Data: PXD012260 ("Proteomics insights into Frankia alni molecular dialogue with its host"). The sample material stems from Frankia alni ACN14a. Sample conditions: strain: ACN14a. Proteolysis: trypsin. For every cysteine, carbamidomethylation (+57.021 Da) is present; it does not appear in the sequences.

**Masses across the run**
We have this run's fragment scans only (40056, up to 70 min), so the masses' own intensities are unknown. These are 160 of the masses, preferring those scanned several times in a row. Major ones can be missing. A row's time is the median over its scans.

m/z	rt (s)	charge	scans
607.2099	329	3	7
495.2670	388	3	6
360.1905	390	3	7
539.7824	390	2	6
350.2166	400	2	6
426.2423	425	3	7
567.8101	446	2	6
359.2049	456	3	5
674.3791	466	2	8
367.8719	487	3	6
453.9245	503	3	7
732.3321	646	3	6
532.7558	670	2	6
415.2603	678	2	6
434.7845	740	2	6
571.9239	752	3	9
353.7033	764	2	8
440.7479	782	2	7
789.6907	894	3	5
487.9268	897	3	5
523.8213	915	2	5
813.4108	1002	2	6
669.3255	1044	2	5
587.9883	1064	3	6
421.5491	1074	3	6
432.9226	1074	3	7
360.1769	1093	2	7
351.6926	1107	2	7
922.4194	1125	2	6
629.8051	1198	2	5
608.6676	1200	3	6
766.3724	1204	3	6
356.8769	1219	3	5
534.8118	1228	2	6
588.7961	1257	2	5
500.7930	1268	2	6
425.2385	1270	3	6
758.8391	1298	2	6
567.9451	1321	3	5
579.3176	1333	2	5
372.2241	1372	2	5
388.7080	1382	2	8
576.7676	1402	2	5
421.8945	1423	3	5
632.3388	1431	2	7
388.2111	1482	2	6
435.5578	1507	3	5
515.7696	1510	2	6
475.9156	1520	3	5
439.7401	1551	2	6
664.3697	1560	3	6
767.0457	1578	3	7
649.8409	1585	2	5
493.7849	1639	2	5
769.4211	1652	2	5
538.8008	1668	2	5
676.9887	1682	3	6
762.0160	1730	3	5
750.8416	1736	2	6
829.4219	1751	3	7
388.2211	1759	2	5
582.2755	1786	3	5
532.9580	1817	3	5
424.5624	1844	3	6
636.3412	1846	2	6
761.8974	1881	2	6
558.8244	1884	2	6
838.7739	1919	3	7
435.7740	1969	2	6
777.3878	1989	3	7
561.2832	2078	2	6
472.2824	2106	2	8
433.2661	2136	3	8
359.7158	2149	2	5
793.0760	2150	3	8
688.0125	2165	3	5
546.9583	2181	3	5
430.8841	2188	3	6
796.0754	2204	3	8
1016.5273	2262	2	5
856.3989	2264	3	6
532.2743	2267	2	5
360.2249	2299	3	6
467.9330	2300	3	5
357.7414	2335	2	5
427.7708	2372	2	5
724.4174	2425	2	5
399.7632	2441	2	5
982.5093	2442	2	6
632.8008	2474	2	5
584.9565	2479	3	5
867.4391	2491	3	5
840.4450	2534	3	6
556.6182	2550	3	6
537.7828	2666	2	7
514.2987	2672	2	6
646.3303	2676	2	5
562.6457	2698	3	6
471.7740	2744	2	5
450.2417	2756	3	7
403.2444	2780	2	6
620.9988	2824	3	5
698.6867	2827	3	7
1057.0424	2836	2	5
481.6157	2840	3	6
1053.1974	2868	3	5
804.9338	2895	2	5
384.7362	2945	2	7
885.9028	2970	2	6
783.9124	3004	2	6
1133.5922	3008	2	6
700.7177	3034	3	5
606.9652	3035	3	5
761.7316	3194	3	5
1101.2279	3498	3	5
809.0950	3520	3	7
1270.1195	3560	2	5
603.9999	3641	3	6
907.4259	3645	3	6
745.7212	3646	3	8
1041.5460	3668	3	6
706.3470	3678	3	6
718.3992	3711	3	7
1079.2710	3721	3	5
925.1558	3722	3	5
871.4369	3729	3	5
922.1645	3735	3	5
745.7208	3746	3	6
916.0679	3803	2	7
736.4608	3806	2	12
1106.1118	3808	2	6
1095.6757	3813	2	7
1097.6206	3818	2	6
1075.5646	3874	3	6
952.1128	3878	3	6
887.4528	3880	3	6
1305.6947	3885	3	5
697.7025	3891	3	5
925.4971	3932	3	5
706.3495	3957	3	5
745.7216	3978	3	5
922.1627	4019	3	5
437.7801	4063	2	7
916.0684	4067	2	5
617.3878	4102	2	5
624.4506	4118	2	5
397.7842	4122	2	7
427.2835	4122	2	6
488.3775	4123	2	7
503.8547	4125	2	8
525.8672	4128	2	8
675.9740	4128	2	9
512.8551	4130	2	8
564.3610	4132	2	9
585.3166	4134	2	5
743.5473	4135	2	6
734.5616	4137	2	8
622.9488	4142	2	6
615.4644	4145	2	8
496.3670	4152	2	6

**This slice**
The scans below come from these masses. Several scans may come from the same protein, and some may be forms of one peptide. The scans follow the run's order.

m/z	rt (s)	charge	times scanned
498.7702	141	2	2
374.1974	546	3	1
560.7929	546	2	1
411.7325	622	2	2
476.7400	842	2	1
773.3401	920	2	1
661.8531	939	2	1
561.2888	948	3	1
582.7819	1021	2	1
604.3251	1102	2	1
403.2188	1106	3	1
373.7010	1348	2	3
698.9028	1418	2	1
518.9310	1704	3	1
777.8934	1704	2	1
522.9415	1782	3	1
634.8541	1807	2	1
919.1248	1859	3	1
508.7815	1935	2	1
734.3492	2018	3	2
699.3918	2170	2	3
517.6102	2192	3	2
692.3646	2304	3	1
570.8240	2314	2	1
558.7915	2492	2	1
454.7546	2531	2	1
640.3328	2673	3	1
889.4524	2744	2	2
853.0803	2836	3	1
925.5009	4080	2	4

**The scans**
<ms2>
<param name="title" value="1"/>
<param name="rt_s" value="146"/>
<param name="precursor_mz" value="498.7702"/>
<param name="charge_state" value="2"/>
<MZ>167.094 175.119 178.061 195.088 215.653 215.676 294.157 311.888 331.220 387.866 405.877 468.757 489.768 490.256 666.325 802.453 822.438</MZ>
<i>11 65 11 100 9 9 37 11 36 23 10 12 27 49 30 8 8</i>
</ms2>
Plausible peptides:
  GHVKEDRR | high
From: Small ribosomal subunit protein uS19 (rpsS, Q0RRR7)
Explained peaks:
167.094  a(2)
175.119  y(1)
195.088  b(2)
294.157  b(3)
331.220  y(2)
489.768  p-H2O²⁺
490.256  p-NH3²⁺
666.325  b(6)
802.453  y(6)

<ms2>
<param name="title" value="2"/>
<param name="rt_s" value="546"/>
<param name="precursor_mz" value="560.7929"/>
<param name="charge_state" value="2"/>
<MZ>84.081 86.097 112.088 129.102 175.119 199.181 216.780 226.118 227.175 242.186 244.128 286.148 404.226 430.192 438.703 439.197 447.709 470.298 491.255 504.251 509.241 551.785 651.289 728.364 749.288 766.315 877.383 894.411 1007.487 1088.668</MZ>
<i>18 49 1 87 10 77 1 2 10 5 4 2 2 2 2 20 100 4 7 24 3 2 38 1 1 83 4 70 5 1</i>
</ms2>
Plausible peptides:
  LIKDCSTQR | high
From: Branched-chain amino acid transport system substrate-binding protein (FRAAL3391, Q0RKC3)
Explained peaks:
84.081  K-NH3 immonium
86.097  L/I immonium
112.088  R-NH3 immonium
175.119  y(1)
199.181  a(2)
227.175  b(2)
242.186  int IK
244.128  int KD
286.148  y(2)-NH3
404.226  y(3)
438.703  y(7)-H2O²⁺
439.197  y(7)-NH3²⁺
447.709  y(7)²⁺
470.298  b(4)
491.255  y(4)
504.251  y(8)²⁺
551.785  p-H2O²⁺
651.289  y(5)
749.288  y(6)-NH3
766.315  y(6)
877.383  y(7)-NH3
894.411  y(7)
1007.487  y(8)

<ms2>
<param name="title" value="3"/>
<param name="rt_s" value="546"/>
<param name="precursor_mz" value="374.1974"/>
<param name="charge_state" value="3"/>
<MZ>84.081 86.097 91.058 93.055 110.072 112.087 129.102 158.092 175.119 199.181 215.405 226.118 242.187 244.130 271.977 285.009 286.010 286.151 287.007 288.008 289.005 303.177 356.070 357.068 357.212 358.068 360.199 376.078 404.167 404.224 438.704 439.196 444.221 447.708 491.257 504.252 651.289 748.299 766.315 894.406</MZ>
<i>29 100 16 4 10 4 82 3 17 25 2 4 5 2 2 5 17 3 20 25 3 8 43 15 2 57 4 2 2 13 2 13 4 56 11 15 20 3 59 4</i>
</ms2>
The same neutral mass as scan 2, in a different charge state and at about the same time. Shared peaks include that scan's y(1), y(3), y(4), y(5), y(6), y(7), y(7)²⁺ and y(8)²⁺.
Plausible peptides:
  LIKDCSTQR | high
From: Branched-chain amino acid transport system substrate-binding protein (FRAAL3391, Q0RKC3)
Explained peaks:
84.081  K-NH3 immonium
86.097  L/I immonium
112.087  R-NH3 immonium
158.092  y(1)-NH3
175.119  y(1)
199.181  a(2)
242.187  int IK
244.130  int KD
286.151  y(2)-NH3
303.177  y(2)
357.212  int IKD
404.224  y(3)
438.704  y(7)-H2O²⁺
439.196  y(7)-NH3²⁺
447.708  y(7)²⁺
491.257  y(4)
504.252  y(8)²⁺
651.289  y(5)
748.299  y(6)-H2O
766.315  y(6)
894.406  y(7)

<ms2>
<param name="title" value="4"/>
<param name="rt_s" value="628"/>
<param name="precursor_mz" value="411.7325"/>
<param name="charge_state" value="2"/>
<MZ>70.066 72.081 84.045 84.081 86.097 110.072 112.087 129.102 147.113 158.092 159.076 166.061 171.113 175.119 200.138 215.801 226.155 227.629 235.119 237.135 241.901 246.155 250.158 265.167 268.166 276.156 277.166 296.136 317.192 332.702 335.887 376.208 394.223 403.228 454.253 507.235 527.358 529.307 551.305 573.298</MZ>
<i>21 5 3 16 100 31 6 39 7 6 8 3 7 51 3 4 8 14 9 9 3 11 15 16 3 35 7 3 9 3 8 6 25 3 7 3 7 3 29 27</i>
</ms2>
Plausible peptides:
  GTLPHAAR | high
From: RNA helicase (rhlE, Q0RCZ1)
Explained peaks:
70.066  P immonium
86.097  L/I immonium
110.072  H immonium
112.087  R-NH3 immonium
158.092  y(1)-NH3
159.076  b(2)
175.119  y(1)
227.629  y(4)²⁺
235.119  int PH
246.155  y(2)
276.156  y(5)²⁺
317.192  y(3)
332.702  y(6)²⁺
454.253  y(4)
551.305  y(5)

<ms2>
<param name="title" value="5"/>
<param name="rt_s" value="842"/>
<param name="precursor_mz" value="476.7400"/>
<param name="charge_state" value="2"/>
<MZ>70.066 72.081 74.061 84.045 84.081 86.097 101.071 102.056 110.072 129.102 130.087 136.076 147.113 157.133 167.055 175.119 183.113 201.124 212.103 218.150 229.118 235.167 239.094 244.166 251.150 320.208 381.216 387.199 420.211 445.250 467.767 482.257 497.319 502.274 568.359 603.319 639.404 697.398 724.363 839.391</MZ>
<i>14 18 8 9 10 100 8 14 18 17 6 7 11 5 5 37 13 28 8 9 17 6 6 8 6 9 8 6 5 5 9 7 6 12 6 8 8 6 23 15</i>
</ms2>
Plausible peptides:
  LDGGQTYAK | high
From: AIM24 family protein (FRAAL4342, Q0RHP1)
Explained peaks:
74.061  T immonium
84.045  Q-NH3 immonium
84.081  K-NH3 immonium
86.097  L/I immonium
101.071  Q immonium
129.102  y(1)-H2O
130.087  y(1)-NH3
136.076  Y immonium
147.113  y(1)
201.124  a(2)
218.150  y(2)
229.118  b(2)
381.216  y(3)
482.257  y(4)
724.363  y(7)
839.391  y(8)

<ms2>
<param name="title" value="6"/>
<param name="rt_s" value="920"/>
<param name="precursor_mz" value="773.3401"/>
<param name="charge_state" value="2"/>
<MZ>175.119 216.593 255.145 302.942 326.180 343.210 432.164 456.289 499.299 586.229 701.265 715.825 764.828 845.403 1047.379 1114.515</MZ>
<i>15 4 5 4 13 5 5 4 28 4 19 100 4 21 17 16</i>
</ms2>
Plausible peptides:
  DCRPGDSGSDGVPAR | high
From: Ferric uptake regulation protein (Ferric uptake regulator) (fur, Q0RKZ3)
Explained peaks:
175.119  y(1)
326.180  y(3)-NH3
343.210  y(3)
432.164  b(3)
499.299  y(5)
586.229  b(5)
701.265  b(6)
715.825  y(14)²⁺
764.828  p-NH3²⁺
845.403  y(9)
1047.379  b(10)
1114.515  y(12)

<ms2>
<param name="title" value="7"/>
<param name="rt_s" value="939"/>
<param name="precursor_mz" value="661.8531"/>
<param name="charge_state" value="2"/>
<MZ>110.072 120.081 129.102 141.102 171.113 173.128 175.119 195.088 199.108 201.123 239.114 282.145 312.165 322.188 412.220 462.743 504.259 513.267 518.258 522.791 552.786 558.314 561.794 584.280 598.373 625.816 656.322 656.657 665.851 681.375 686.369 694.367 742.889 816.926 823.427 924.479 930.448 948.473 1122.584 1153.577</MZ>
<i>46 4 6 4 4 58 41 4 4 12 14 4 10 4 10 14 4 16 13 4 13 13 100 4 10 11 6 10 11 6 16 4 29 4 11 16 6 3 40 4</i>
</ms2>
Plausible peptides:
  TVPTTHQHVFR | high
From: RNA helicase (rhlE, Q0RCZ1)
Explained peaks:
110.072  H immonium
120.081  F immonium
171.113  int PT-CO
173.128  a(2)
175.119  y(1)
199.108  int PT
201.123  b(2)
239.114  int TH
322.188  y(2)
412.220  y(6)²⁺
462.743  y(7)²⁺
504.259  y(8)-H2O²⁺
513.267  y(8)²⁺
552.786  y(9)-H2O²⁺
558.314  y(4)
561.794  y(9)²⁺
686.369  y(5)
823.427  y(6)
924.479  y(7)
1122.584  y(9)

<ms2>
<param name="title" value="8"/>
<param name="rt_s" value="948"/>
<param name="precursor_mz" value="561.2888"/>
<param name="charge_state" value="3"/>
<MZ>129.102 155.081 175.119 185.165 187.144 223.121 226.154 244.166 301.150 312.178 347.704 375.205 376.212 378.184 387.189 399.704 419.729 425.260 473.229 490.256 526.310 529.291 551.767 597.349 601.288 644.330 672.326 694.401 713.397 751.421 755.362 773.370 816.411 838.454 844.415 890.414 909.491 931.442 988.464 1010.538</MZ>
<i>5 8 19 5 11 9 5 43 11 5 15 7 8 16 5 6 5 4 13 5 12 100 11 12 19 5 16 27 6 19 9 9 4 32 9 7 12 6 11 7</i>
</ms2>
Plausible peptides:
  RGCVQATASGPATLHR | high
From: ROK Kinase (FRAAL0917, Q0RS82)
Explained peaks:
155.081  int GP
175.119  y(1)
301.150  b(5)²⁺
312.178  y(2)
347.704  y(6)²⁺
376.212  y(7)²⁺
378.184  b(7)-H2O²⁺
387.189  b(7)²⁺
419.729  y(8)²⁺
425.260  y(3)
473.229  b(4)
526.310  y(4)
597.349  y(5)
601.288  b(5)
644.330  a(6)
672.326  b(6)
694.401  y(6)
751.421  y(7)
755.362  b(7)-H2O
773.370  b(7)
816.411  a(8)
838.454  y(8)
844.415  b(8)
909.491  y(9)
931.442  b(9)
988.464  b(10)
1010.538  y(10)

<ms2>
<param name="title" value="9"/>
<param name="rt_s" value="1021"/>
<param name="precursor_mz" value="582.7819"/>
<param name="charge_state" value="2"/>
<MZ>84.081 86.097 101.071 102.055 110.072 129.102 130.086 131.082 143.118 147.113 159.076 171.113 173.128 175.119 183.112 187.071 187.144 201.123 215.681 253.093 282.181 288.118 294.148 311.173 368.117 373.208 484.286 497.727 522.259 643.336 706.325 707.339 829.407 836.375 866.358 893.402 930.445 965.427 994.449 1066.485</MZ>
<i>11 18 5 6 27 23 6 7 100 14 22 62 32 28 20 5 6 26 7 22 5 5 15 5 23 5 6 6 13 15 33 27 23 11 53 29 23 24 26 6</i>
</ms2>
Plausible peptides:
  AVTGEGQDLM(+15.99)K | high
From: AIM24 family protein (FRAAL4342, Q0RHP1)
Explained peaks:
84.081  K-NH3 immonium
86.097  L/I immonium
101.071  Q immonium
102.055  E immonium
129.102  y(1)-H2O
130.086  y(1)-NH3
131.082  int TG-CO
143.118  a(2)
147.113  y(1)
159.076  int TG
171.113  b(2)
173.128  int VT-CO
183.112  int VT-H2O
187.071  int GE
201.123  int VT
288.118  int TGE
294.148  y(2)
311.173  b(4)-H2O
497.727  y(9)²⁺
522.259  y(4)
643.336  y(6)-CH4SO
707.339  y(6)
829.407  y(8)-CH4SO
836.375  y(7)
893.402  y(8)
994.449  y(9)

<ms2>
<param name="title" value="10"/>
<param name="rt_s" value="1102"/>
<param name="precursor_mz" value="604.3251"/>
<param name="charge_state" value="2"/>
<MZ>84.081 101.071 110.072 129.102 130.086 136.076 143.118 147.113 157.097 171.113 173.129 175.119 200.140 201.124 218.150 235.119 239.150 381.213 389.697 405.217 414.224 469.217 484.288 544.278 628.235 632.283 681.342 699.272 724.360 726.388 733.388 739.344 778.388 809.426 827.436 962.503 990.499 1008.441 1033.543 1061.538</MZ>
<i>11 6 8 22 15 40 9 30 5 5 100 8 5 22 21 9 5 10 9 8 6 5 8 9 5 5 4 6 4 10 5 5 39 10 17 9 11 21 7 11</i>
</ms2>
Relative to scan 5, the neutral mass is about 255.17 Da heavier. The peaks in common include that scan's y(1), y(2), y(3) and y(7). Shifted by that mass: that scan's b(2) to 484.288 (b(4) here).
Plausible peptides:
  VRLDGGQTYAK | high
From: AIM24 family protein (FRAAL4342, Q0RHP1)
Explained peaks:
84.081  K-NH3 immonium
101.071  Q immonium
129.102  y(1)-H2O
130.086  y(1)-NH3
136.076  Y immonium
147.113  y(1)
200.140  y(2)-H2O
201.124  y(2)-NH3
218.150  y(2)
239.150  b(2)-NH3
381.213  y(3)
405.217  b(8)-H2O²⁺
414.224  b(8)²⁺
484.288  b(4)
724.360  y(7)
726.388  b(7)
809.426  b(8)-H2O
827.436  b(8)
962.503  a(9)
990.499  b(9)
1033.543  a(10)
1061.538  b(10)

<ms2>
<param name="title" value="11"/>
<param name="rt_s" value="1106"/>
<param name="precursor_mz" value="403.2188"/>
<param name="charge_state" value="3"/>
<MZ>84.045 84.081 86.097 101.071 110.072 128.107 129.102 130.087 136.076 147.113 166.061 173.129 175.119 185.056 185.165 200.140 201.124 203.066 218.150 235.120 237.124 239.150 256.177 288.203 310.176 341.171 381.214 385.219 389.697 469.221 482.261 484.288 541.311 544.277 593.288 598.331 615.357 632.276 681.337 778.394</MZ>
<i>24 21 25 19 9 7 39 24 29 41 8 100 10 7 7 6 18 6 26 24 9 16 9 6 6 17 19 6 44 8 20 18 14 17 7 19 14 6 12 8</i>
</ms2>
Same neutral mass as scan 10, in a different charge state and at about the same time. The peaks in common include scan 10's b(4), y(1), y(2) and y(3).
Plausible peptides:
  VRLDGGQTYAK | high
From: AIM24 family protein (FRAAL4342, Q0RHP1)
Explained peaks:
84.045  Q-NH3 immonium
84.081  K-NH3 immonium
86.097  L/I immonium
101.071  Q immonium
129.102  y(1)-H2O
130.087  y(1)-NH3
136.076  Y immonium
147.113  y(1)
200.140  y(2)-H2O
201.124  y(2)-NH3
218.150  y(2)
239.150  b(2)-NH3
256.177  b(2)
381.214  y(3)
385.219  int RLD
482.261  y(4)
484.288  b(4)
541.311  b(5)
593.288  y(5)-NH3
598.331  b(6)

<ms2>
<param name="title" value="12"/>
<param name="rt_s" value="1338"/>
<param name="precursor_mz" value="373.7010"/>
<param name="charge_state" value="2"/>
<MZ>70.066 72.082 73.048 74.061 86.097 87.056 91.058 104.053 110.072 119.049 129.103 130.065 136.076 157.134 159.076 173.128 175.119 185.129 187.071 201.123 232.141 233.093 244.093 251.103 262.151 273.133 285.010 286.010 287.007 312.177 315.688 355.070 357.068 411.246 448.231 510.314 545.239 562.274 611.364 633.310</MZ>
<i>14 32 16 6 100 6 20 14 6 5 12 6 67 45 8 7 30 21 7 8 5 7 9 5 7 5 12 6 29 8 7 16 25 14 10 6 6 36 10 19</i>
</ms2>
Plausible peptides:
  MGNLVGR | medium
  MGVVGAGR | very low
More than one peptide fits the precursor and some of the fragments.
From: AIM24 family protein (FRAAL4342, Q0RHP1), if the peptide is right
Explained peaks (top candidate):
72.082  V immonium
86.097  L/I immonium
87.056  N immonium
104.053  M immonium
175.119  y(1)
232.141  y(2)

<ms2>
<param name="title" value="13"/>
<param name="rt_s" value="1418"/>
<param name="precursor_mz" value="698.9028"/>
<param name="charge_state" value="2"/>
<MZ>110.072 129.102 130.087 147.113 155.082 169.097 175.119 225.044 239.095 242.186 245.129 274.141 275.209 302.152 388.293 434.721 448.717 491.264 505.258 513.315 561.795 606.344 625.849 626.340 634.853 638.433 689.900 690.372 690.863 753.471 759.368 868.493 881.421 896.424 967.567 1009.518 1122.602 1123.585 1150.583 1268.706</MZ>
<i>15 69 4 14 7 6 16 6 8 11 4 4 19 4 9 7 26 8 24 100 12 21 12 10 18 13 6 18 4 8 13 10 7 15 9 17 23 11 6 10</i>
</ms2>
Plausible peptides:
  KGPFVDDHLLKK | high
From: Small ribosomal subunit protein uS19 (rpsS, Q0RRR7)
Explained peaks:
110.072  H immonium
129.102  y(1)-H2O
130.087  y(1)-NH3
147.113  y(1)
155.082  int GP
169.097  b(2)-NH3
242.186  int LK
245.129  int PF
275.209  y(2)
302.152  int GPF
388.293  y(3)
448.717  b(8)²⁺
505.258  b(9)²⁺
561.795  b(10)²⁺
606.344  y(10)²⁺
625.849  b(11)²⁺
626.340  b(6)-H2O
634.853  y(11)²⁺
638.433  y(5)
689.900  p-H2O²⁺
753.471  y(6)
759.368  b(7)
868.493  y(7)
896.424  b(8)
967.567  y(8)
1009.518  b(9)
1122.602  b(10)
1268.706  y(11)

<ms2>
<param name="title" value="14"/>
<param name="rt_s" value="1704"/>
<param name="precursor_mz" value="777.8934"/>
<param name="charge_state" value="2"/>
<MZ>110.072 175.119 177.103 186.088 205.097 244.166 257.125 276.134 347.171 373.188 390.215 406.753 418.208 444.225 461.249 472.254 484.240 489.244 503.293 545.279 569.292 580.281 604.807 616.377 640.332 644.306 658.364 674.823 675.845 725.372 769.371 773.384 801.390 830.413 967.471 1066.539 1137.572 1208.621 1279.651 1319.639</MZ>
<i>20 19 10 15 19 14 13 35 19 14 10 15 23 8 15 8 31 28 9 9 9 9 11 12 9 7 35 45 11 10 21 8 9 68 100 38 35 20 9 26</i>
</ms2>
Plausible peptides:
  GFAAAAVHGDLGQGQR | high
From: RNA helicase (rhlE, Q0RCZ1)
Explained peaks:
110.072  H immonium
175.119  y(1)
177.103  a(2)
186.088  int GQ
205.097  b(2)
276.134  b(3)
347.171  b(4)
390.215  a(5)
418.208  b(5)
461.249  a(6)
484.240  y(9)²⁺
489.244  b(6)
545.279  y(5)
569.292  y(11)²⁺
604.807  y(12)²⁺
640.332  y(13)²⁺
658.364  y(6)
675.845  y(14)²⁺
725.372  b(8)
769.371  p-NH3²⁺
773.384  y(7)
830.413  y(8)
967.471  y(9)
1066.539  y(10)
1137.572  y(11)
1208.621  y(12)
1279.651  y(13)

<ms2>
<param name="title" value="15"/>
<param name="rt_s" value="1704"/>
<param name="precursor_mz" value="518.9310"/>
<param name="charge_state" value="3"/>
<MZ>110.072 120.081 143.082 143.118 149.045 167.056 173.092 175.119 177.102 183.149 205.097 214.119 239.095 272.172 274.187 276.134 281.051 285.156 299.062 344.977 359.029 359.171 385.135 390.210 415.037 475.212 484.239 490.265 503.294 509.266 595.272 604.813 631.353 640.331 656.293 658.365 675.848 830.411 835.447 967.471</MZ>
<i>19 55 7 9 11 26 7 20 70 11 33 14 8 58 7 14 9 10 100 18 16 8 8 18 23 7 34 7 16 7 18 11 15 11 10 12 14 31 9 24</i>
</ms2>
The same neutral mass as scan 14, in a different charge state and at about the same time. The peaks in common include scan 14's y(1), y(6), y(8), y(9), y(9)²⁺, y(12)²⁺, y(13)²⁺ and y(14)²⁺.
Plausible peptides:
  GFAAAAVHGDLGQGQR | fairly high
From: RNA helicase (rhlE, Q0RCZ1)
Explained peaks:
110.072  H immonium
120.081  F immonium
143.082  int AA
175.119  y(1)
177.102  a(2)
205.097  b(2)
214.119  int AAA
276.134  b(3)
285.156  int AAAA
484.239  y(9)²⁺
604.813  y(12)²⁺
640.331  y(13)²⁺
658.365  y(6)
675.848  y(14)²⁺
830.411  y(8)
967.471  y(9)
Likely interfering peptide: EAGFQISQR/2 at m/z 518.26, with y(3) 390.210, y(4) 503.294, y(5) 631.353, y(7) 835.447

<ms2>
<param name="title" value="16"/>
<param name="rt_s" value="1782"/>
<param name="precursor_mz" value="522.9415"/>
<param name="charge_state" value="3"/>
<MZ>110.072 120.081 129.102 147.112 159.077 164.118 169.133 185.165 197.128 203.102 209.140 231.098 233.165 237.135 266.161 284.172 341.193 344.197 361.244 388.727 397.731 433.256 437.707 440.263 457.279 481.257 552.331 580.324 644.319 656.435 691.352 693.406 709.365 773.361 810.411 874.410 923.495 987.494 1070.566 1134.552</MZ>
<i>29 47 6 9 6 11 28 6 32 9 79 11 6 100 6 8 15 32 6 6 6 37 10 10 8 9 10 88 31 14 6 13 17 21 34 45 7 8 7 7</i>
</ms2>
Plausible peptides:
  HVPVFITEGM(+15.99)VGHK | high
From: Small ribosomal subunit protein uS19 (rpsS, Q0RRR7)
Explained peaks:
110.072  H immonium
120.081  F immonium
129.102  y(1)-H2O
147.112  y(1)
169.133  int VP-CO
197.128  int VP
203.102  int TE-CO
209.140  a(2)
231.098  int TE
237.135  b(2)
266.161  y(2)-H2O
284.172  y(2)
341.193  y(3)
344.197  int PVF
388.727  b(7)-H2O²⁺
397.731  b(7)²⁺
433.256  b(4)
437.707  y(8)²⁺
440.263  y(4)
457.279  int PVFI
552.331  a(5)
580.324  b(5)
644.319  y(6)
693.406  b(6)
709.365  y(7)-CH4SO
773.361  y(7)
810.411  y(8)-CH4SO
874.410  y(8)
923.495  b(8)
987.494  y(9)
1070.566  y(10)-CH4SO
1134.552  y(10)

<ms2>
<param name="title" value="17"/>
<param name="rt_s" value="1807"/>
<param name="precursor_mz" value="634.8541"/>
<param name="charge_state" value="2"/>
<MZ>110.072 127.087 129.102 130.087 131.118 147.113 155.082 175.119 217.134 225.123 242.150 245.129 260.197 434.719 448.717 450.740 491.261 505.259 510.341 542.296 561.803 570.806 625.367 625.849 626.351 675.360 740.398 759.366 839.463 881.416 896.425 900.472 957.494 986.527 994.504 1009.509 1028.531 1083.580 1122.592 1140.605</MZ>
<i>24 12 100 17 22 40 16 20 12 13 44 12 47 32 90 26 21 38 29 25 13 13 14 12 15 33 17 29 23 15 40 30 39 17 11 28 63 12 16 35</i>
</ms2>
Relative to scan 13, this peptide measures about 128.10 Da lighter. Recurring here: scan 13's b(7), b(8), b(8)²⁺, b(9), b(9)²⁺, b(10), b(10)²⁺ and y(1). Moved by the same mass: scan 13's y(3) to 260.197 (y(2) here), y(5) to 510.341 (y(4) here), y(6) to 625.367 (y(5) here), y(7) to 740.398 (y(6) here), y(8) to 839.463 (y(7) here).
Plausible peptides:
  KGPFVDDHLLK | high
From: Small ribosomal subunit protein uS19 (rpsS, Q0RRR7)
Explained peaks:
110.072  H immonium
127.087  int GP-CO
129.102  y(1)-H2O
130.087  y(1)-NH3
147.113  y(1)
155.082  int GP
217.134  int PF-CO
245.129  int PF
260.197  y(2)
448.717  b(8)²⁺
505.259  b(9)²⁺
510.341  y(4)
542.296  y(9)²⁺
561.803  b(10)²⁺
570.806  y(10)²⁺
625.367  y(5)
625.849  p-H2O²⁺
626.351  p-H2O²⁺+i
740.398  y(6)
759.366  b(7)
839.463  y(7)
896.425  b(8)
986.527  y(8)
1009.509  b(9)
1083.580  y(9)
1122.592  b(10)
1140.605  y(10)
Likely interfering peptide: LQAGPQGGAIMAR/2 at m/z 635.34, with y(1) 175.119, b(2) 242.150, y(7) 675.360, y(9) 900.472, y(10) 957.494, y(11) 1028.531

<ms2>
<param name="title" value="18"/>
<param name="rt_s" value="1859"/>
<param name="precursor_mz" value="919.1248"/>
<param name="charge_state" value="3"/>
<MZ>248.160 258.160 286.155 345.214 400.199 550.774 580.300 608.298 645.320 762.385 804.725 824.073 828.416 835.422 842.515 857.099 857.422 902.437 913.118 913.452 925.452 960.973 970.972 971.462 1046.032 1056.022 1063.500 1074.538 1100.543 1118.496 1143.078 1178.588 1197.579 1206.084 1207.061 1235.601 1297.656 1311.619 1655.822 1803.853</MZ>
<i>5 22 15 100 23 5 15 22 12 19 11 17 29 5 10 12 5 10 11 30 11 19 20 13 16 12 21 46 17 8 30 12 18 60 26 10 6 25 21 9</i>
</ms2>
Plausible peptides:
  WVNAHGGIAGHPVEVISRDDQGDPTK | high
From: Branched-chain amino acid transport system substrate-binding protein (FRAAL3391, Q0RKC3)
Explained peaks:
248.160  y(2)
258.160  a(2)
286.155  b(2)
345.214  y(3)
400.199  b(3)
550.774  b(11)²⁺
580.300  a(5)
608.298  b(5)
645.320  y(6)
824.073  y(24)³⁺
828.416  y(15)²⁺
835.422  b(8)
857.099  y(25)³⁺
913.118  p-H2O³⁺
913.452  p-NH3³⁺
925.452  y(17)²⁺
960.973  y(18)²⁺
1046.032  y(20)²⁺
1056.022  b(20)²⁺
1074.538  y(21)²⁺
1100.543  b(11)
1118.496  y(10)
1143.078  y(22)²⁺
1178.588  y(23)²⁺
1197.579  b(12)
1206.084  b(23)²⁺
1235.601  y(24)²⁺
1655.822  y(15)

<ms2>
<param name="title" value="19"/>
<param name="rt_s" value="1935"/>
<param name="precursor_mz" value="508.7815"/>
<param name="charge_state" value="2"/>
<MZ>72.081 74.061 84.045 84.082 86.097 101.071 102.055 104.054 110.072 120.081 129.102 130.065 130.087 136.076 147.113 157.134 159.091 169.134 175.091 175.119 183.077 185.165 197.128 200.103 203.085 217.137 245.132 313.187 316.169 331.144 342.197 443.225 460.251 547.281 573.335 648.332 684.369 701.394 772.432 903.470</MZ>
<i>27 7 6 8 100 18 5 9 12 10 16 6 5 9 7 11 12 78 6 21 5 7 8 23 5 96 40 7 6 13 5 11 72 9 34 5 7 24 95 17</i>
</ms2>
Plausible peptides:
  IMAQLPTSR | high
From: RNA helicase (rhlE, Q0RCZ1)
Explained peaks:
74.061  T immonium
84.045  Q-NH3 immonium
86.097  L/I immonium
101.071  Q immonium
104.054  M immonium
175.091  int MA-CO
175.119  y(1)
200.103  int AQ
203.085  int MA
217.137  a(2)
245.132  b(2)
313.187  int AQL
316.169  b(3)
331.144  int MAQ
342.197  y(6)-H2O²⁺
443.225  y(4)-NH3
460.251  y(4)
573.335  y(5)
684.369  y(6)-NH3
701.394  y(6)
772.432  y(7)
903.470  y(8)

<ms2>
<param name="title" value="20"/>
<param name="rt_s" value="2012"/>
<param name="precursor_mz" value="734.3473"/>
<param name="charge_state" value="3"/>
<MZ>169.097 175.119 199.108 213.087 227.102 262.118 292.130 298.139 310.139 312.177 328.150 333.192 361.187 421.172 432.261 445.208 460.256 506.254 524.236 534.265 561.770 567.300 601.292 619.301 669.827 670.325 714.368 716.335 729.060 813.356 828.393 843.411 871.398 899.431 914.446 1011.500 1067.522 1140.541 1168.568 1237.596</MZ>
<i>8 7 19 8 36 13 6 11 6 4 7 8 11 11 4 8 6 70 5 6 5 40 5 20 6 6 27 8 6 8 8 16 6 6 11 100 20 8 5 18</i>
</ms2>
Plausible peptides:
  GGFVVVQCGETPAAGTTQERH | fairly high
From: AIM24 family protein (FRAAL4342, Q0RHP1)
Explained peaks:
262.118  b(3)
312.177  y(2)
333.192  a(4)
361.187  b(4)
432.261  a(5)
460.256  b(5)
534.265  y(10)²⁺
670.325  y(5)
813.356  y(15)-NH3²⁺
828.393  y(7)
871.398  y(16)²⁺
899.431  y(8)
1067.522  y(10)
1168.568  y(11)

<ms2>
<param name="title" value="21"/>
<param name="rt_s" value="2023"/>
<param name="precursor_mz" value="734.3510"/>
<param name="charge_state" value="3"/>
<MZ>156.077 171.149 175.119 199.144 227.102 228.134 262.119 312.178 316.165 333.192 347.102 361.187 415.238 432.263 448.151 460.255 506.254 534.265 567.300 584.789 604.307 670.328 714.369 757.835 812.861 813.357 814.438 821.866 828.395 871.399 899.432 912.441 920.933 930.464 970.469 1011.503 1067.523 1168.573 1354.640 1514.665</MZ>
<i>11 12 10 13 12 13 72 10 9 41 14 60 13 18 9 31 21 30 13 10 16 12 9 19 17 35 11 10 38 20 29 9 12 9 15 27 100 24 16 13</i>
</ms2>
The same precursor as scan 20 and at about the same time. The peaks in common include scan 20's y(2), y(5), y(7), y(8), y(10), y(10)²⁺, y(11) and y(16)²⁺.
Plausible peptides:
  GGFVVVQCGETPAAGTTQERH | high
From: AIM24 family protein (FRAAL4342, Q0RHP1)
Explained peaks:
156.077  y(1)
171.149  int VV-CO
199.144  int VV
228.134  int VQ
262.119  b(3)
312.178  y(2)
333.192  a(4)
347.102  int CGE
361.187  b(4)
432.263  a(5)
448.151  int CGET
460.255  b(5)
534.265  y(10)²⁺
584.789  y(11)²⁺
670.328  y(5)
757.835  y(14)²⁺
812.861  y(15)-H2O²⁺
813.357  y(15)-NH3²⁺
821.866  y(15)²⁺
828.395  y(7)
871.399  y(16)²⁺
899.432  y(8)
920.933  y(17)²⁺
970.469  y(9)
1067.523  y(10)
1168.573  y(11)
1354.640  y(13)
1514.665  y(14)

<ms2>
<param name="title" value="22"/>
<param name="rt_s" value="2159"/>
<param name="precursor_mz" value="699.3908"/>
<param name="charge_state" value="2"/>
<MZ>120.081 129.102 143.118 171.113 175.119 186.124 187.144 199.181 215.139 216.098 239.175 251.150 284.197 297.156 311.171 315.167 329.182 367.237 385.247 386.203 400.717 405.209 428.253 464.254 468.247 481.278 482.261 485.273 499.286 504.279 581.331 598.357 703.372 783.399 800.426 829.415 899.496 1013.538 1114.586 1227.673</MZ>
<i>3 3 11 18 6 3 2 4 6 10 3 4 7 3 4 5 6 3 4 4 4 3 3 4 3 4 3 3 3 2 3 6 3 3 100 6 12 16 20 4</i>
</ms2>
Plausible peptides:
  AVITNVPAQVTER | high
From: Branched-chain amino acid transport system substrate-binding protein (FRAAL3391, Q0RKC3)
Explained peaks:
143.118  a(2)
171.113  b(2)
175.119  y(1)
187.144  int IT-CO
215.139  int IT
216.098  int TN
284.197  b(3)
297.156  int PAQ
311.171  int NVP
315.167  int TNV
329.182  int ITN
367.237  b(4)-H2O
385.247  b(4)
400.717  y(7)²⁺
405.209  y(3)
428.253  int VITN
481.278  b(5)-H2O
482.261  b(5)-NH3
499.286  b(5)
504.279  y(4)
581.331  b(6)-NH3
598.357  b(6)
703.372  y(6)
783.399  y(7)-NH3
800.426  y(7)
899.496  y(8)
1013.538  y(9)
1114.586  y(10)
1227.673  y(11)

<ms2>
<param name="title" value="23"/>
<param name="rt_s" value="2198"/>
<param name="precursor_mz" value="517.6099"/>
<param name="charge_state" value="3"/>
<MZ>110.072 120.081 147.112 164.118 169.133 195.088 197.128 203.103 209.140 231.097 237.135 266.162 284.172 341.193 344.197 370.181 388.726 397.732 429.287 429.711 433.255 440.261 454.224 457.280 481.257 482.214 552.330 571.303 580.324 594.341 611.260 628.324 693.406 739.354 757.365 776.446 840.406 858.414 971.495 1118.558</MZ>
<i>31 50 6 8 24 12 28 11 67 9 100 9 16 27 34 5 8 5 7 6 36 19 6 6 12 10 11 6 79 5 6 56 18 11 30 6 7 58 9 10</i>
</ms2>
Against scan 16, this peptide measures about 15.99 Da lighter. Shared peaks include scan 16's b(4), b(5), b(6), b(7)²⁺, y(1), y(2), y(3) and y(4). Moved by the same mass, divided by the ion's charge: that scan's y(6) to 628.324, y(7) to 757.365, y(8) to 858.414, y(8)²⁺ to 429.711, y(9) to 971.495.
Plausible peptides:
  HVPVFITEGMVGHK | high
From: Small ribosomal subunit protein uS19 (rpsS, Q0RRR7)
Explained peaks:
110.072  H immonium
120.081  F immonium
147.112  y(1)
169.133  int VP-CO
195.088  int GH
197.128  int VP
203.103  int TE-CO
209.140  a(2)
231.097  int TE
237.135  b(2)
266.162  y(2)-H2O
284.172  y(2)
341.193  y(3)
344.197  int PVF
370.181  y(7)-H2O²⁺
388.726  b(7)-H2O²⁺
397.732  b(7)²⁺
429.711  y(8)²⁺
433.255  b(4)
440.261  y(4)
457.280  int PVFI
552.330  a(5)
571.303  y(5)
580.324  b(5)
628.324  y(6)
693.406  b(6)
739.354  y(7)-H2O
757.365  y(7)
776.446  b(7)-H2O
840.406  y(8)-H2O
858.414  y(8)
971.495  y(9)
1118.558  y(10)

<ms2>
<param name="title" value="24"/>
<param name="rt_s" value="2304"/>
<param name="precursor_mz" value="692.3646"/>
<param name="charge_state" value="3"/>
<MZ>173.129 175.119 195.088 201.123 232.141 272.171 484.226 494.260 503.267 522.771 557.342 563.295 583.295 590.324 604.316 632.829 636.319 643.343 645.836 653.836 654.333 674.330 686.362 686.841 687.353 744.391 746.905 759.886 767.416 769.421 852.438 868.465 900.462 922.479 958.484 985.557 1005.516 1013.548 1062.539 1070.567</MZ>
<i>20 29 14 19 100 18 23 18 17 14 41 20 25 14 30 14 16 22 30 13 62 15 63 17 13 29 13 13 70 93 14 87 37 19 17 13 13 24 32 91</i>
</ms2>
Plausible peptides:
  RSTVIPDMLGHTIAVHDGR | high
From: Small ribosomal subunit protein uS19 (rpsS, Q0RRR7)
Explained peaks:
173.129  int TV-CO
175.119  y(1)
195.088  int GH
201.123  int TV
232.141  y(2)
484.226  y(4)
494.260  y(9)-H2O²⁺
503.267  y(9)²⁺
522.771  y(10)-H2O²⁺
557.342  b(5)
583.295  y(5)
604.316  b(11)²⁺
636.319  y(6)-H2O
645.836  b(12)-H2O²⁺
653.836  y(12)²⁺
654.333  y(6)
686.362  p-H2O³⁺
746.905  b(14)²⁺
759.886  y(14)²⁺
767.416  y(7)
769.421  b(7)
868.465  y(8)
900.462  b(8)
922.479  b(17)²⁺
985.557  a(9)
1005.516  y(9)
1013.548  b(9)
1062.539  y(10)
1070.567  b(10)

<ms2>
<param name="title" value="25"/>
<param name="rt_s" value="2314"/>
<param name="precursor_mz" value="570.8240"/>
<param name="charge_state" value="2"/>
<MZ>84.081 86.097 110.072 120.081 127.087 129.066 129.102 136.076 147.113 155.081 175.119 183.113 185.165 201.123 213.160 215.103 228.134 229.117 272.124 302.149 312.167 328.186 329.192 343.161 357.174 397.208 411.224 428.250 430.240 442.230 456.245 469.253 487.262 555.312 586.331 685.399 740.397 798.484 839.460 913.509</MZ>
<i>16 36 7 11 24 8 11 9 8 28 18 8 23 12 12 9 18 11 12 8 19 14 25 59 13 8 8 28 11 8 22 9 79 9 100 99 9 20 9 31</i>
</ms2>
Plausible peptides:
  AGVDIVVGTPGR | high
From: RNA helicase (rhlE, Q0RCZ1)
Explained peaks:
86.097  L/I immonium
127.087  int PG-CO
129.066  b(2)
155.081  int PG
175.119  y(1)
185.165  int IV-CO
201.123  int DI-CO
213.160  int IV
215.103  int VD
228.134  b(3)
229.117  int DI
272.124  int GVD
312.167  y(3)-NH3
328.186  int VDI
329.192  y(3)
343.161  b(4)
428.250  a(5)
430.240  y(4)
456.245  b(5)
469.253  y(5)-H2O
487.262  y(5)
555.312  b(6)
586.331  y(6)
685.399  y(7)
798.484  y(8)
913.509  y(9)

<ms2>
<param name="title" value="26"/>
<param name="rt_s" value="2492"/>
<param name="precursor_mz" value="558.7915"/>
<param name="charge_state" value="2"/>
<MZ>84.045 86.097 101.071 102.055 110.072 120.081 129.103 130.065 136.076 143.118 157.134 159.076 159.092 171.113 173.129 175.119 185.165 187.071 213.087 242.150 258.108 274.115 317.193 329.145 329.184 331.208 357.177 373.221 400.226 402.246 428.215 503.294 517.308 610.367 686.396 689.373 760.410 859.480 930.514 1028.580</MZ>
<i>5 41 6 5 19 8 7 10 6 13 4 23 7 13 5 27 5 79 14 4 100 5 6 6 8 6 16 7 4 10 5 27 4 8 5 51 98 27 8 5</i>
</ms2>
Plausible peptides:
  DAAVAWTAGVR | high
From: AIM24 family protein (FRAAL4342, Q0RHP1)
Explained peaks:
143.118  int AV-CO
159.076  a(2)
159.092  W immonium
171.113  int AV
175.119  y(1)
187.071  b(2)
242.150  int AAV
258.108  b(3)
329.184  a(4)
331.208  y(3)
357.177  b(4)
402.246  y(4)
428.215  b(5)
503.294  y(5)
689.373  y(6)
760.410  y(7)
859.480  y(8)
930.514  y(9)

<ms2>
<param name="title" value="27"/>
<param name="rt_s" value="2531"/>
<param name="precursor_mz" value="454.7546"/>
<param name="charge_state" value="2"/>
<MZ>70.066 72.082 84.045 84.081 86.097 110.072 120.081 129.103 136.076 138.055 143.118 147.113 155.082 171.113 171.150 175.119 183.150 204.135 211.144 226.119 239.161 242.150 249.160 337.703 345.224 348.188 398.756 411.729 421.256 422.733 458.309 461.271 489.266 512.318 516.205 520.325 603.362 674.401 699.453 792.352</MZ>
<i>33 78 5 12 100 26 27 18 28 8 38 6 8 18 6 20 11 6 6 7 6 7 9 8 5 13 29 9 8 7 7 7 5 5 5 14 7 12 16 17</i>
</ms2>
Plausible peptides:
  GLAM(+15.99)VFVR | high
From: RNA helicase (rhlE, Q0RCZ1)
Explained peaks:
72.082  V immonium
86.097  L/I immonium
120.081  F immonium
143.118  a(2)
171.113  b(2)
175.119  y(1)
242.150  b(3)
421.256  y(3)
520.325  y(4)
603.362  y(5)-CH4SO
674.401  y(6)-CH4SO

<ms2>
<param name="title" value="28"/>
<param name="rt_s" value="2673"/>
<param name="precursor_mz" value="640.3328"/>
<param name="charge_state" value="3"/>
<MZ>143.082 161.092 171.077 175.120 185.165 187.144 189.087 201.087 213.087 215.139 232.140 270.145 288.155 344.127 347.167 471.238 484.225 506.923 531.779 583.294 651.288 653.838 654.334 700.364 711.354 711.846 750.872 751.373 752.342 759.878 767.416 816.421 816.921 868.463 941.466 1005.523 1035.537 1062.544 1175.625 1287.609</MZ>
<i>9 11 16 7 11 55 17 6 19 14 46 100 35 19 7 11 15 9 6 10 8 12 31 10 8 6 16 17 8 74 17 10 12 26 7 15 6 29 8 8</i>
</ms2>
Compared with scan 24, the neutral mass is about 156.10 Da lighter. Shared peaks include scan 24's y(5), y(6), y(7), y(8), y(9), y(10), y(12)²⁺ and y(14)²⁺.
Plausible peptides:
  STVIPDMLGHTIAVHDGR | high
From: Small ribosomal subunit protein uS19 (rpsS, Q0RRR7)
Explained peaks:
161.092  a(2)
171.077  b(2)-H2O
175.120  y(1)
187.144  int TI-CO
189.087  b(2)
213.087  int PD
215.139  int TI
232.140  y(2)
270.145  b(3)-H2O
288.155  b(3)
344.127  int PDM
347.167  y(3)
484.225  y(4)
531.779  y(10)²⁺
583.294  y(5)
651.288  int PDMLGH
653.838  y(12)²⁺
654.334  y(6)
711.354  y(13)²⁺
750.872  y(14)-H2O²⁺
751.373  y(14)-H2O²⁺+i
759.878  y(14)²⁺
767.416  y(7)
816.421  y(15)²⁺
816.921  y(15)²⁺+i
868.463  y(8)
1005.523  y(9)
1062.544  y(10)
1175.625  y(11)

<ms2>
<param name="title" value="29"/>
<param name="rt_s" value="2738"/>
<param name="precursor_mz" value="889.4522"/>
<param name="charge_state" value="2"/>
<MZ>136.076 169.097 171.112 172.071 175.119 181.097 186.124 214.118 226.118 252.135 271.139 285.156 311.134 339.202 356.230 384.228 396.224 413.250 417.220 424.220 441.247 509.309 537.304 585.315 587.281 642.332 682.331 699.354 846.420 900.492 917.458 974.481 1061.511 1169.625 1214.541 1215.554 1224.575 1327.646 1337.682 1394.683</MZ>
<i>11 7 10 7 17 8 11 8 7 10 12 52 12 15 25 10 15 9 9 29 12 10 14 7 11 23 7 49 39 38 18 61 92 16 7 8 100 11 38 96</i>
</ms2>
Plausible peptides:
  IGNVGLYSGAFGPQNQR | high
From: Branched-chain amino acid transport system substrate-binding protein (FRAAL3391, Q0RKC3)
Explained peaks:
136.076  Y immonium
171.112  b(2)
172.071  int GN
175.119  y(1)
186.124  int NV-CO
214.118  int NV
226.118  int PQ
271.139  int GNV
285.156  b(3)
356.230  a(4)
384.228  b(4)
413.250  a(5)
417.220  y(3)
424.220  b(5)-NH3
441.247  b(5)
537.304  b(6)-NH3
642.332  y(5)
682.331  y(6)-NH3
699.354  y(6)
846.420  y(7)
917.458  y(8)
974.481  y(9)
1061.511  y(10)
1224.575  y(11)
1394.683  y(13)

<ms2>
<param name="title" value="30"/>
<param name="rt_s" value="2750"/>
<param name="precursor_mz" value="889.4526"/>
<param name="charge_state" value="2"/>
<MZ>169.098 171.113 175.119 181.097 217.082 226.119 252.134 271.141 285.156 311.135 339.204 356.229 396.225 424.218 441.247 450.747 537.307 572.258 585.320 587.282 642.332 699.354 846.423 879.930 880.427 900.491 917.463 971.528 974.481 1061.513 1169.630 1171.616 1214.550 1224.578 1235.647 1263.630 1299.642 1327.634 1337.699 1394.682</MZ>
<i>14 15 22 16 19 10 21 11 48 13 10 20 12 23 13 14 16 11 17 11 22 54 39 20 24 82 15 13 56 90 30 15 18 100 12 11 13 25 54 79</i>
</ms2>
The same precursor as scan 29 and at about the same time. Shared peaks include that scan's y(5), y(6), y(7), y(8), y(9), y(10), y(11) and y(13).
Plausible peptides:
  IGNVGLYSGAFGPQNQR | high
From: Branched-chain amino acid transport system substrate-binding protein (FRAAL3391, Q0RKC3)
Explained peaks:
171.113  b(2)
175.119  y(1)
226.119  int PQ
271.141  int GNV
285.156  b(3)
424.218  b(5)-NH3
441.247  b(5)
537.307  b(6)-NH3
642.332  y(5)
699.354  y(6)
846.423  y(7)
917.463  y(8)
974.481  y(9)
1061.513  y(10)
1224.578  y(11)
1394.682  y(13)

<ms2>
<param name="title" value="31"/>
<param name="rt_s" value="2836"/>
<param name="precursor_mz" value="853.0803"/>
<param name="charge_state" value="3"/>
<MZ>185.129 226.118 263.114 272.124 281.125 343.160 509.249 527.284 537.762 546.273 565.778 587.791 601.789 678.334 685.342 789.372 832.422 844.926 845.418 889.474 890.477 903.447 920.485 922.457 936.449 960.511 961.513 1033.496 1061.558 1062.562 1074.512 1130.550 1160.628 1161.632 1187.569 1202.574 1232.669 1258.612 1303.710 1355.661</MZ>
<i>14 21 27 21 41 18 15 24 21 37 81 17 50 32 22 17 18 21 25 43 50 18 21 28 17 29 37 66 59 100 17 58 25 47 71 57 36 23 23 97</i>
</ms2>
Plausible peptides:
  (+42.01)-THPLGHFANGQPAGPPFALEEGDR | high
From: AIM24 family protein (FRAAL4342, Q0RHP1)
Explained peaks:
185.129  int AL
226.118  int QP
263.114  b(2)-H2O
281.125  b(2)
509.249  b(9)²⁺
537.762  b(10)²⁺
565.778  y(10)²⁺
601.789  b(11)²⁺
678.334  y(13)²⁺
685.342  b(6)
789.372  y(7)
903.447  b(8)
936.449  y(8)
1033.496  y(9)
1074.512  b(10)
1130.550  y(10)
1187.569  y(11)
1202.574  b(11)
1258.612  y(12)
1355.661  y(13)

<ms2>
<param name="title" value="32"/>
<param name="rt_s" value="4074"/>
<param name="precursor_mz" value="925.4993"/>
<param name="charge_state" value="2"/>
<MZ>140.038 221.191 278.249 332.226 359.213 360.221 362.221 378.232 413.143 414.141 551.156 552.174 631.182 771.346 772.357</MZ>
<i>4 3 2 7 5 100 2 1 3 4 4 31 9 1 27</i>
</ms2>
Plausible peptides: none found

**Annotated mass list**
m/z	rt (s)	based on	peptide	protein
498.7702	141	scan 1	GHVKEDRR	rpsS
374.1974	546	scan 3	LIKDCSTQR	Branched-chain amino acid transport system substrate-binding protein (Q0RKC3)
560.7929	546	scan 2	LIKDCSTQR	Branched-chain amino acid transport system substrate-binding protein (Q0RKC3)
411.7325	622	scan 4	GTLPHAAR	rhlE
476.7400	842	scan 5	LDGGQTYAK	AIM24 family protein (Q0RHP1)
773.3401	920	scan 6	DCRPGDSGSDGVPAR	fur
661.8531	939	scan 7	TVPTTHQHVFR	rhlE
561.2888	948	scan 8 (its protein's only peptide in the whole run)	RGCVQATASGPATLHR	ROK Kinase (Q0RS82) (rests on one peptide)
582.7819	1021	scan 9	AVTGEGQDLM(+15.99)K	AIM24 family protein (Q0RHP1)
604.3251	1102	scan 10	VRLDGGQTYAK	AIM24 family protein (Q0RHP1)
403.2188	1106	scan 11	VRLDGGQTYAK	AIM24 family protein (Q0RHP1)
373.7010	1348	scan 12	MGNLVGR (uncertain)	AIM24 family protein (Q0RHP1), if the peptide is right
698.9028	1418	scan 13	KGPFVDDHLLKK	rpsS
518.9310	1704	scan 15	GFAAAAVHGDLGQGQR	rhlE
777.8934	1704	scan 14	GFAAAAVHGDLGQGQR	rhlE
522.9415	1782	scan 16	HVPVFITEGM(+15.99)VGHK	rpsS
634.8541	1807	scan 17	KGPFVDDHLLK	rpsS
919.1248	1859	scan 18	WVNAHGGIAGHPVEVISRDDQGDPTK	Branched-chain amino acid transport system substrate-binding protein (Q0RKC3)
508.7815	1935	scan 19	IMAQLPTSR	rhlE
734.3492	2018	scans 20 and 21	GGFVVVQCGETPAAGTTQERH	AIM24 family protein (Q0RHP1)
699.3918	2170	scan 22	AVITNVPAQVTER	Branched-chain amino acid transport system substrate-binding protein (Q0RKC3)
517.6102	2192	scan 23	HVPVFITEGMVGHK	rpsS
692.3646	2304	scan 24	RSTVIPDMLGHTIAVHDGR	rpsS
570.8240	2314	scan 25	AGVDIVVGTPGR	rhlE
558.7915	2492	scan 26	DAAVAWTAGVR	AIM24 family protein (Q0RHP1)
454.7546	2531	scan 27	GLAM(+15.99)VFVR	rhlE
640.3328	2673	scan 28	STVIPDMLGHTIAVHDGR	rpsS
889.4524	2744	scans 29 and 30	IGNVGLYSGAFGPQNQR	Branched-chain amino acid transport system substrate-binding protein (Q0RKC3)
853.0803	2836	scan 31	(+42.01)-THPLGHFANGQPAGPPFALEEGDR	AIM24 family protein (Q0RHP1)
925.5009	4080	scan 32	unknown	-

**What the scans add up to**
- Scans 1, 13, 16, 17, 23, 24 and 28: 6 peptides of Small ribosomal subunit protein uS19 (rpsS, Q0RRR7). These scans cover residues 7-18, 37-55, 57-70 and 82-89 of its 93 residues.
- Scans 2, 3, 18, 22, 29 and 30: 4 peptides of Branched-chain amino acid transport system substrate-binding protein (FRAAL3391, Q0RKC3). These scans cover residues 54-70, 81-106 and 244-265 of its 406 residues.
- Scans 4, 7, 14, 15, 19, 25 and 27: 6 peptides of RNA helicase (rhlE, Q0RCZ1). These scans cover residues 101-112, 150-158, 195-205, 225-232, 248-263 and 372-379 of its 532 residues.
- Scans 5, 9, 10, 11, 20, 21, 26 and 31: 6 peptides of AIM24 family protein (FRAAL4342, Q0RHP1). These scans cover residues 2-25, 29-39, 66-76, 168-178 and 207-227 of its 227 residues. Scan 12 may belong here too.